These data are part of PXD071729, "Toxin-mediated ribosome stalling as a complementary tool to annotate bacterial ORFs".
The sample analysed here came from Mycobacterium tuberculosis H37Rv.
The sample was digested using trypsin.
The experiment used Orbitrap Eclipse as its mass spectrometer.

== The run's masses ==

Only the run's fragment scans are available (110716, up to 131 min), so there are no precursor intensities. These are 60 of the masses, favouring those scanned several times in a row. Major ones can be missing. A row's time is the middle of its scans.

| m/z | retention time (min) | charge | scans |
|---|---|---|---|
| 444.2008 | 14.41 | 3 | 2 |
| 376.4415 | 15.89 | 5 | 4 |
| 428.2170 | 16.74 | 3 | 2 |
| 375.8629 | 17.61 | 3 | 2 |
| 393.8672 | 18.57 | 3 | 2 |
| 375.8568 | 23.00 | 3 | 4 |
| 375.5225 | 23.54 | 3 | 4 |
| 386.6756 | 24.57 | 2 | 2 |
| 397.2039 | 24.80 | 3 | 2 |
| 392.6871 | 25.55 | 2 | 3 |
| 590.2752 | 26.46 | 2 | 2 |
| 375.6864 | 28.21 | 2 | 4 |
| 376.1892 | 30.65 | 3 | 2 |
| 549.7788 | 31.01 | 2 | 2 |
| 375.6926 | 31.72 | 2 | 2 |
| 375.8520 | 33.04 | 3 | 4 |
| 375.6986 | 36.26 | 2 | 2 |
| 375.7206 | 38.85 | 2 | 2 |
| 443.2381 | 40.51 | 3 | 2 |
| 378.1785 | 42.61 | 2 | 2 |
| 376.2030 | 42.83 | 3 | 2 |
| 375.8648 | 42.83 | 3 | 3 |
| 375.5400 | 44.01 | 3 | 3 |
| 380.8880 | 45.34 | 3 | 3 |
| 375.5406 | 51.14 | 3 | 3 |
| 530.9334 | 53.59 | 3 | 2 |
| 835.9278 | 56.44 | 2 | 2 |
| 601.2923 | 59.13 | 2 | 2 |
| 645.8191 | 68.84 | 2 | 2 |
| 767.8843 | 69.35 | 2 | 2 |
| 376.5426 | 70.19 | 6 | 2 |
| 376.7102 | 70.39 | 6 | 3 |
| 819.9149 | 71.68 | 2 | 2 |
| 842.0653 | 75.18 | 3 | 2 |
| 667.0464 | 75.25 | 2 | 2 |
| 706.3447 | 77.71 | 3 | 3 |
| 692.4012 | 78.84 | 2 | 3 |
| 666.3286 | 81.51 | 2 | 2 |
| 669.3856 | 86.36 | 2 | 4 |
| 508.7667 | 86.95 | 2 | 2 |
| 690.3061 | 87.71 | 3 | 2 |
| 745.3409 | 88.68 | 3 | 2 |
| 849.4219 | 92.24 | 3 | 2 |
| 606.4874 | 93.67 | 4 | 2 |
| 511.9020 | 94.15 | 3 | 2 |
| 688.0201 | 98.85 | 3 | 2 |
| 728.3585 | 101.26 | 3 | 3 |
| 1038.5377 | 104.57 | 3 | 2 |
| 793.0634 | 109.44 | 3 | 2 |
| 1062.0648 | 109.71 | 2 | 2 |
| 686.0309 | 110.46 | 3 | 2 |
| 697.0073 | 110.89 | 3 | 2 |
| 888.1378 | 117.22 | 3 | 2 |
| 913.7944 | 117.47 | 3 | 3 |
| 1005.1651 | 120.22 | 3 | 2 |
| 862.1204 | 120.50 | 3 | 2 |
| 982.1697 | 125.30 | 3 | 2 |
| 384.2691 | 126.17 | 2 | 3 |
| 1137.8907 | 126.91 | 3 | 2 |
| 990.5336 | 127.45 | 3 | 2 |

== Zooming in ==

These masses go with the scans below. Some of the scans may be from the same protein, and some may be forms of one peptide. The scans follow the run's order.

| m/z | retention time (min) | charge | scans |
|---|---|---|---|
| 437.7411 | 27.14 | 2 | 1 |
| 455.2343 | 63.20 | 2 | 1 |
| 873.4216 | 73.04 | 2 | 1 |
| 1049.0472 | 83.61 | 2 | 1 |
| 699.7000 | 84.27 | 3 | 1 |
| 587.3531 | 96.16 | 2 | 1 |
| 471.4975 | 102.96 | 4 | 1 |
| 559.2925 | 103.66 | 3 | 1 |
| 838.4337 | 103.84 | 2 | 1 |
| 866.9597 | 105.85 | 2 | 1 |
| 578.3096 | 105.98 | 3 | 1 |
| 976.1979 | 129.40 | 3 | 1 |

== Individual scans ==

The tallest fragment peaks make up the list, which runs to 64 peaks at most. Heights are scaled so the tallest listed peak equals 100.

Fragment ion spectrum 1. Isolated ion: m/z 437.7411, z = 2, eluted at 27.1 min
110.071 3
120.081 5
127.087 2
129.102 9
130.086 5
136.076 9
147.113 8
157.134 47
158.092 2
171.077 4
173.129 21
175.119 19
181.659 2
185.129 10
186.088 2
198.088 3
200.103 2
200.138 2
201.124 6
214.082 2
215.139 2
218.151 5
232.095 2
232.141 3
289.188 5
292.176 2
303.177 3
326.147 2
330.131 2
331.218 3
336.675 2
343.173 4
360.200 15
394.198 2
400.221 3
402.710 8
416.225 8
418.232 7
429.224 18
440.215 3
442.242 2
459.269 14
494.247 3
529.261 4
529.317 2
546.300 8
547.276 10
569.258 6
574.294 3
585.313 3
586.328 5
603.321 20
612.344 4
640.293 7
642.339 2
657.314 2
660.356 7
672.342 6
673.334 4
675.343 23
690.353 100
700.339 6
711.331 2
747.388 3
Peptide call: ALSGSVGQR
How sure: 0.99
Assignments: 157.134 is a2 | 158.092 is y1-NH3 | 173.129 is int. LS-CO | 175.119 is y1 | 185.129 is b2 | 186.088 is int. GQ | 201.124 is int. LS | 214.082 is int. SGS-H2O | 232.095 is int. SGS | 303.177 is y2 | 336.675 is y7-H2O++ | 343.173 is y3-NH3 | 360.200 is y3 | 429.224 is p-NH3++ | 442.242 is y4-NH3 | 459.269 is y4 | 546.300 is y5 | 585.313 is y6-H2O | 603.321 is y6 | 672.342 is y7-H2O | 690.353 is y7

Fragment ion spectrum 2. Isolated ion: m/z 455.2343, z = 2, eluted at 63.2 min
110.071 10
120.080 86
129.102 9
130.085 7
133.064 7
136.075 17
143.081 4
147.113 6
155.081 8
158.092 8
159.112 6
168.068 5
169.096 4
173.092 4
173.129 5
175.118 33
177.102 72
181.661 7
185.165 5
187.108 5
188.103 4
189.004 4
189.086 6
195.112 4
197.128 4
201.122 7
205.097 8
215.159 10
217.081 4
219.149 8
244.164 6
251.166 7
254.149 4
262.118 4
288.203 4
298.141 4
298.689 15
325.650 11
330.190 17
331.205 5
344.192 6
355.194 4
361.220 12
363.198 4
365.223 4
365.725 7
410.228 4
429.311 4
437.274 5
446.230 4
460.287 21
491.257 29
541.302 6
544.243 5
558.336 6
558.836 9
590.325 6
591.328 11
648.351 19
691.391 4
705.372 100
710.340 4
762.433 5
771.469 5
Peptide call: GFGGMVSVR
How sure: 0.99
Assignments: 120.080 is Imm-F | 158.092 is y1-NH3 | 159.112 is int. VS-CO | 169.096 is int. VS-H2O | 175.118 is y1 | 177.102 is a2 | 187.108 is int. VS | 205.097 is b2 | 262.118 is b3 | 344.192 is y3-NH3 | 361.220 is y3 | 446.230 is p-H2O++ | 460.287 is y4 | 591.328 is y5 | 648.351 is y6 | 705.372 is y7

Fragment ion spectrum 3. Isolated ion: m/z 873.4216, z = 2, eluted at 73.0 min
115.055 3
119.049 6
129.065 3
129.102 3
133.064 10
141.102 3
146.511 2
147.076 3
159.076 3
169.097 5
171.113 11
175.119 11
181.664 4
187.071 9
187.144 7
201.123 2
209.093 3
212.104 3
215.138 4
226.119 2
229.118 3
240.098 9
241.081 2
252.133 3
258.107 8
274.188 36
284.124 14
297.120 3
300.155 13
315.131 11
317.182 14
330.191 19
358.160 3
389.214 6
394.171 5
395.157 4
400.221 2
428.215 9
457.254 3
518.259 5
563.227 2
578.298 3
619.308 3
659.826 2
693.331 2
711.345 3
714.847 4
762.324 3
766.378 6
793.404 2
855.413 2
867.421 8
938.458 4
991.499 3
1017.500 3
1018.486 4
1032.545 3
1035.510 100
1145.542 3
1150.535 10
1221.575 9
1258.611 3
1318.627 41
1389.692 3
Peptide call: LGEQPADPATFTEDVR
How sure: 0.99
Assignments: 141.102 is int. PA-CO | 159.076 is int. GE-CO | 169.097 is int. PA | 171.113 is b2 | 175.119 is y1 | 187.071 is int. GE | 226.119 is int. QP | 240.098 is int. EQ-H2O | 258.107 is int. EQ | 274.188 is y2 | 284.124 is int. PAD | 297.120 is int. GEQ-H2O | 300.155 is b3 | 315.131 is int. GEQ | 389.214 is y3 | 400.221 is a4 | 428.215 is b4 | 518.259 is y4 | 578.298 is b6-H2O | 619.308 is y5 | 714.847 is y13-H2O++ | 766.378 is y6 | 867.421 is y7 | 938.458 is y8 | 1017.500 is y9-H2O | 1018.486 is y9-NH3 | 1035.510 is y9 | 1150.535 is y10 | 1221.575 is y11 | 1318.627 is y12

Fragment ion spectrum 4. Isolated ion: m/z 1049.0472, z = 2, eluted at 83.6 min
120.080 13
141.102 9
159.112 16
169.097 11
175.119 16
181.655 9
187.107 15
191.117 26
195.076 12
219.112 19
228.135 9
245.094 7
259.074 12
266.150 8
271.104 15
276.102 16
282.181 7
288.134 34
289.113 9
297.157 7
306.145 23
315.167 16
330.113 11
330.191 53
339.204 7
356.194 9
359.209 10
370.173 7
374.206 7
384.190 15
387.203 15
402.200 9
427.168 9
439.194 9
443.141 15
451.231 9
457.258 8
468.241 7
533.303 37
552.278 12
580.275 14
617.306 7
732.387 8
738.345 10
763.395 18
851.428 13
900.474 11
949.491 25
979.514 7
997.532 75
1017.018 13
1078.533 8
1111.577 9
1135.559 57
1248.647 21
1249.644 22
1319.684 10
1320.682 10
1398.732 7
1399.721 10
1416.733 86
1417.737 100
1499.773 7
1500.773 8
Peptide call: SGGSIVSVVAENPPAGGAESAIK
How sure: 0.90
Assignments: 271.104 is b4-H2O | 289.113 is b4 | 374.206 is a5 | 384.190 is b5-H2O | 402.200 is b5 | 732.387 is y8 | 900.474 is y10 | 979.514 is y11-H2O | 997.532 is y11 | 1111.577 is y12
Probable second peptide in the scan: AFSVQM[+15.9949]PALGESVTEGTVTR (2+), giving 175.119 is y1 | 219.112 is b2 | 306.145 is b3 | 533.303 is y5 | 763.395 is y7 | 949.491 is y9 | 1078.533 is y10 | 1135.559 is y11 | 1248.647 is y12 | 1319.684 is y13 | 1416.733 is y14

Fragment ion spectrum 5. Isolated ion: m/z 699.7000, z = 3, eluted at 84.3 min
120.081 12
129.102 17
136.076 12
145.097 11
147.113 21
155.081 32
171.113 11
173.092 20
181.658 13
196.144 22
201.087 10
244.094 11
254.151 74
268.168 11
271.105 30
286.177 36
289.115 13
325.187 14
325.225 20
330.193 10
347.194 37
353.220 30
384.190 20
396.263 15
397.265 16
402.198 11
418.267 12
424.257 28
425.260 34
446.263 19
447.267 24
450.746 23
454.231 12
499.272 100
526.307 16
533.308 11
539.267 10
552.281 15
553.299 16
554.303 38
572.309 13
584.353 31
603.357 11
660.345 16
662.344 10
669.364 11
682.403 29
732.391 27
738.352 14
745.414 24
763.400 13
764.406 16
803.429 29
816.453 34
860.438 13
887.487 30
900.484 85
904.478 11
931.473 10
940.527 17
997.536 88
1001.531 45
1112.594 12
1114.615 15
Same neutral mass as scan 4, in a different charge state. The peaks in common include that scan's b4, b5, y8, y10 and y11.
Peptide call: SGGSIVSVVAENPPAGGAESAIK
How sure: 0.90
Assignments: 129.102 is y1-H2O | 147.113 is y1 | 271.105 is b4-H2O | 289.115 is b4 | 384.190 is b5-H2O | 402.198 is b5 | 418.267 is y4 | 450.746 is y10++ | 499.272 is y11++ | 669.364 is b8-H2O | 732.391 is y8 | 803.429 is y9 | 900.484 is y10 | 997.536 is y11
Probable second peptide in the scan: TALLNAAGEVELAK (2+), giving 173.092 is b2 | 286.177 is b3 | 745.414 is y7 | 816.453 is y8 | 887.487 is y9 | 1001.531 is y10 | 1114.615 is y11

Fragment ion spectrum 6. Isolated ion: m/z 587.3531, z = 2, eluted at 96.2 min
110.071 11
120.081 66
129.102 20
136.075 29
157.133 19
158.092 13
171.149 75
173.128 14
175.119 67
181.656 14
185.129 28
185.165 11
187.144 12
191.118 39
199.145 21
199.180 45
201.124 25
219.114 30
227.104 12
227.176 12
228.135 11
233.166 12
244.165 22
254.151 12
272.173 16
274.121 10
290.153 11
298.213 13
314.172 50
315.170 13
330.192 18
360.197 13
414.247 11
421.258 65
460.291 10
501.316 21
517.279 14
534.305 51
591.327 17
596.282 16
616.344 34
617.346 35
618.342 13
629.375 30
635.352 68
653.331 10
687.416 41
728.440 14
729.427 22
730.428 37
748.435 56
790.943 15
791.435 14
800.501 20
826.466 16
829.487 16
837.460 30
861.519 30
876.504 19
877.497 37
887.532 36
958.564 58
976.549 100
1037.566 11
Peptide call: LALFLTTPAAR
How sure: 0.99
Assignments: 120.081 is Imm-F | 157.133 is a2 | 158.092 is y1-NH3 | 175.119 is y1 | 185.129 is b2 | 298.213 is b3 | 414.247 is y4 | 616.344 is y6 | 729.427 is y7 | 876.504 is y8

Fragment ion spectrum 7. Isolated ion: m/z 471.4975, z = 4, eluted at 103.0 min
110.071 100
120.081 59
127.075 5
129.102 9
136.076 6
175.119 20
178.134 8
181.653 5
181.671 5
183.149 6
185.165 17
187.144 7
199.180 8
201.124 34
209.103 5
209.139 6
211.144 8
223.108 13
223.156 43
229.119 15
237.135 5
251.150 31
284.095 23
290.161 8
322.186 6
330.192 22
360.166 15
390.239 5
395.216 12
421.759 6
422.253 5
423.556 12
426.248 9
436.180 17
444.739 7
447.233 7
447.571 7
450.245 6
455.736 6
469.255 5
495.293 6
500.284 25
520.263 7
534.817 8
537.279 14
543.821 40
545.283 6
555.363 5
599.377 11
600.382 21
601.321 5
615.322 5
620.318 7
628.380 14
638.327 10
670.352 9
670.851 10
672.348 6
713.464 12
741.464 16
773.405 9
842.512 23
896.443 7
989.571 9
Peptide call: HITGQTLHVSHGALAHFG
How sure: 0.99
Assignments: 110.071 is Imm-H | 120.081 is Imm-F | 223.108 is y2 | 223.156 is a2 | 251.150 is b2 | 322.186 is int. LAH | 360.166 is y3 | 423.556 is b12+++ | 444.739 is b8++ | 447.233 is b13+++ | 447.571 is b13+++ iso1 | 469.255 is int. LAHF | 537.279 is b5 | 615.322 is y6 | 620.318 is b6-H2O | 638.327 is b6 | 670.352 is b13++ | 670.851 is b13++ iso1 | 672.348 is y7 | 896.443 is y9

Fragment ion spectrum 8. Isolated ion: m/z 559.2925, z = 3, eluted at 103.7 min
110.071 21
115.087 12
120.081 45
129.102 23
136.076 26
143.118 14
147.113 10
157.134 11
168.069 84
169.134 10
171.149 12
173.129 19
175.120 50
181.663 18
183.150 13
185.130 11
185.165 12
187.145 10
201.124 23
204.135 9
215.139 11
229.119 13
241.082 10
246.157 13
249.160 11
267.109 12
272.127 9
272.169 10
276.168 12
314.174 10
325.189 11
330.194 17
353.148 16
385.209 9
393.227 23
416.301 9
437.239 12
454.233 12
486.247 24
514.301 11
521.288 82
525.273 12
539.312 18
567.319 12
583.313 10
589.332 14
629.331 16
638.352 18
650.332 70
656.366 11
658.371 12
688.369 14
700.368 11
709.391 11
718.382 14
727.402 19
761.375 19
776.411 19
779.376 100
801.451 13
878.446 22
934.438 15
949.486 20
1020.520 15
Peptide call: AALEASLAAVEEGAFAR
How sure: 0.98
Assignments: 115.087 is a2 | 120.081 is Imm-F | 157.134 is int. AL-CO | 173.129 is int. SL-CO | 175.120 is y1 | 185.130 is int. AL | 201.124 is int. SL | 229.119 is int. VE | 246.157 is y2 | 314.174 is int. ALE | 385.209 is b4 | 393.227 is y3 | 521.288 is y5 | 525.273 is b6-H2O | 638.352 is b7-H2O | 650.332 is y6 | 656.366 is b7 | 709.391 is b8-H2O | 727.402 is b8 | 761.375 is y7-H2O | 779.376 is y7 | 878.446 is y8 | 949.486 is y9 | 1020.520 is y10

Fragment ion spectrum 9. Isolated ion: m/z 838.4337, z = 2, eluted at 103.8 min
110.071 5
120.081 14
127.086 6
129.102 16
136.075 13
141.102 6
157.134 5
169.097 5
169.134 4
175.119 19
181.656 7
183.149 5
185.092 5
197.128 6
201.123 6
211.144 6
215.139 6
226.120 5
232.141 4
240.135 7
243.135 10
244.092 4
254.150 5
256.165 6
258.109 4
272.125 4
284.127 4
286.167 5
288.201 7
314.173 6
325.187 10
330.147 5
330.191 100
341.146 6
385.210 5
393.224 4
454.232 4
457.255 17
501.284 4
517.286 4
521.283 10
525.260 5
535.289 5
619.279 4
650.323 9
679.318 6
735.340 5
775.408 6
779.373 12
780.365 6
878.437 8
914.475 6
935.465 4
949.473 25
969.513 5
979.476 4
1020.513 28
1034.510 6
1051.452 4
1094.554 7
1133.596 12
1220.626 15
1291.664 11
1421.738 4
The same neutral mass as scan 8, in a different charge state and at about the same time. Recurring here: scan 8's y1, y3, y5, y6, y7, y8, y9 and y10.
Peptide call: AALEASLAAVEEGAFAR
How sure: 0.99
Assignments: 120.081 is Imm-F | 175.119 is y1 | 256.165 is b3 | 258.109 is int. EGA | 314.173 is int. ALE | 385.210 is b4 | 393.224 is y3 | 521.283 is y5 | 650.323 is y6 | 779.373 is y7 | 878.437 is y8 | 949.473 is y9 | 1020.513 is y10 | 1133.596 is y11 | 1220.626 is y12 | 1291.664 is y13

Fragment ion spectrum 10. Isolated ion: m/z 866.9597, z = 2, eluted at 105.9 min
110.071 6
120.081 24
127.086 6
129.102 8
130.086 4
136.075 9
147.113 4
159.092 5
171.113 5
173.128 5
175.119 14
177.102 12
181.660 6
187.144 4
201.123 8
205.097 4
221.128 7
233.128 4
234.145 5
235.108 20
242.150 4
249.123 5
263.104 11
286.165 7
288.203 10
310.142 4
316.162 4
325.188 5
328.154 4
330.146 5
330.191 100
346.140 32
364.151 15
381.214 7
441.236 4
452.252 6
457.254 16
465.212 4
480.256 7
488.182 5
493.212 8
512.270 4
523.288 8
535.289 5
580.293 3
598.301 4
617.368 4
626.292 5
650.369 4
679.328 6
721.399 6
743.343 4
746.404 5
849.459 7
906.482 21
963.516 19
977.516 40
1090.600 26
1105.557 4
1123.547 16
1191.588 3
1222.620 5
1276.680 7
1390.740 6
Peptide call: AALSNWIAGQAAVFGTR
How sure: 0.99
Assignments: 120.081 is Imm-F | 159.092 is Imm-W | 175.119 is y1 | 242.150 is int. IAG | 316.162 is y3-NH3 | 325.188 is b4-H2O | 480.256 is y4 | 626.292 is b6-NH3 | 721.399 is y7 | 849.459 is y8 | 906.482 is y9 | 977.516 is y10 | 1090.600 is y11 | 1276.680 is y12
Probable second peptide in the scan: DFTFVC[+57.0215]PTEIAAFSK (2+), giving 147.113 is y1 | 234.145 is y2 | 263.104 is b2 | 364.151 is b3 | 381.214 is y3 | 452.252 is y4 | 523.288 is y5 | 963.516 is y9 | 1123.547 is y10 | 1222.620 is y11

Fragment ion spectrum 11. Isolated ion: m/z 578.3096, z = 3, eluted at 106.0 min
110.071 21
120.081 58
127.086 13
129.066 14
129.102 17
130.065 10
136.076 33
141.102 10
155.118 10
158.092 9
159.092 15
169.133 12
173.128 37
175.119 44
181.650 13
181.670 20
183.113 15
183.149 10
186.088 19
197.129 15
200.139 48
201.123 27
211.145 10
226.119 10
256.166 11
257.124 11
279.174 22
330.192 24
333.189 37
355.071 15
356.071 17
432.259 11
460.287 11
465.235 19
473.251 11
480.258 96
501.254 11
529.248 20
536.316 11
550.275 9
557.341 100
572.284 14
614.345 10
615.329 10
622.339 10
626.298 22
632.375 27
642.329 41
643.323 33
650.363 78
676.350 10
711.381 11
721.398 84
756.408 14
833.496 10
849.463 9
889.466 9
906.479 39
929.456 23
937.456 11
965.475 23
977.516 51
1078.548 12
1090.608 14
Same neutral mass as scan 10, at another charge and at about the same time. The peaks in common include scan 10's y1, y4, y7, y8, y9, y10 and y11.
Peptide call: AALSNWIAGQAAVFGTR
How sure: 0.99
Assignments: 120.081 is Imm-F | 129.066 is int. AG | 158.092 is y1-NH3 | 159.092 is Imm-W | 173.128 is int. LS-CO | 175.119 is y1 | 183.113 is int. LS-H2O | 186.088 is int. GQ | 201.123 is int. LS | 256.166 is b3 | 257.124 is int. AGQ | 333.189 is y3 | 480.258 is y4 | 615.329 is a6 | 626.298 is b6-NH3 | 643.323 is b6 | 650.363 is y6 | 721.398 is y7 | 756.408 is b7 | 849.463 is y8 | 889.466 is y9-NH3 | 906.479 is y9 | 977.516 is y10 | 1090.608 is y11

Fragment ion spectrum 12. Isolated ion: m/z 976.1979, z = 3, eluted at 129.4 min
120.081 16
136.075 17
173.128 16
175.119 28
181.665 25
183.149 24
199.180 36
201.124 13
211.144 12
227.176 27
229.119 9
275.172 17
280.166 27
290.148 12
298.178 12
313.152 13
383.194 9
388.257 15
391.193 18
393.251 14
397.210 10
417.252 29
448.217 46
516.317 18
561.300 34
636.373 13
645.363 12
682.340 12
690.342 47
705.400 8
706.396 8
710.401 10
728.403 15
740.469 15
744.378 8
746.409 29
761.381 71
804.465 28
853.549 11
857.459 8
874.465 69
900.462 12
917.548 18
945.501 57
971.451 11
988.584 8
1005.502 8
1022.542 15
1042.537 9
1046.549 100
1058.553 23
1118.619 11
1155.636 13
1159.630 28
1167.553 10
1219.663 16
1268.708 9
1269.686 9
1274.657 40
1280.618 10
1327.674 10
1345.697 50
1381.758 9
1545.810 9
Peptide call: LIW[+3.9949]VETPTNPLLSIADITAIAELGTDR
How sure: 0.90
Assignments: 173.128 is int. LS-CO | 175.119 is y1 | 183.149 is int. PL-CO | 199.180 is a2 | 201.124 is int. LS | 211.144 is int. PL | 227.176 is b2 | 229.119 is int. VE | 290.148 is y2 | 313.152 is int. PTN | 391.193 is y3 | 417.252 is b3 | 448.217 is y4 | 516.317 is b4 | 561.300 is y5 | 636.373 is int. PTNPLL | 645.363 is b5 | 690.342 is y6 | 728.403 is b6-H2O | 746.409 is b6 | 761.381 is y7 | 874.465 is y8 | 945.501 is y9 | 1046.549 is y10 | 1058.553 is b9 | 1159.630 is y11 | 1274.657 is y12 | 1327.674 is y13-H2O | 1345.697 is y13 | 1381.758 is b12 | 1545.810 is y15

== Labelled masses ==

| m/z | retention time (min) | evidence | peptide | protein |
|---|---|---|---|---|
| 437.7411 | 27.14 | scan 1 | ALSGSVGQR | gnd1 |
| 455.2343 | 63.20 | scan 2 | GFGGMVSVR | metB |
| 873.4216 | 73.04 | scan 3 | LGEQPADPATFTEDVR | gnd1 |
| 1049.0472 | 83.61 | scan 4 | SGGSIVSVVAENPPAGGAESAIK | Rv1856c |
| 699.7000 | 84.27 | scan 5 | SGGSIVSVVAENPPAGGAESAIK | Rv1856c |
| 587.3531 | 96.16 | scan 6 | LALFLTTPAAR | Rv1856c |
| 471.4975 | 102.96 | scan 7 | HITGQTLHVSHGALAHFG | Rv1856c |
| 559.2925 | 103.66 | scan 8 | AALEASLAAVEEGAFAR | metB |
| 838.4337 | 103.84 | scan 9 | AALEASLAAVEEGAFAR | metB |
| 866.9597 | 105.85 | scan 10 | AALSNWIAGQAAVFGTR | Rv1856c |
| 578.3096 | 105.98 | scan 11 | AALSNWIAGQAAVFGTR | Rv1856c |
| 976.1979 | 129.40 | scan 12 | LIW[+3.9949]VETPTNPLLSIADITAIAELGTDR | metB |

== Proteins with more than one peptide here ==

- Scans 1 and 3: 2 peptides of 6-phosphogluconate dehydrogenase, decarboxylating (gnd1, Q79FJ2). These scans cover residues 298-306 and 317-332 of its 485 residues.
- Scans 2, 8, 9 and 12: 3 peptides of Cystathionine gamma-synthase (metB, P9WGB7). These scans cover residues 65-81, 150-176 and 305-313 of its 388 residues.
- Scans 4, 5, 6, 7, 10 and 11: 4 peptides of Putative oxidoreductase Rv1856c (Rv1856c, P9WGQ1). These scans cover residues 122-161 and 195-223 of its 223 residues.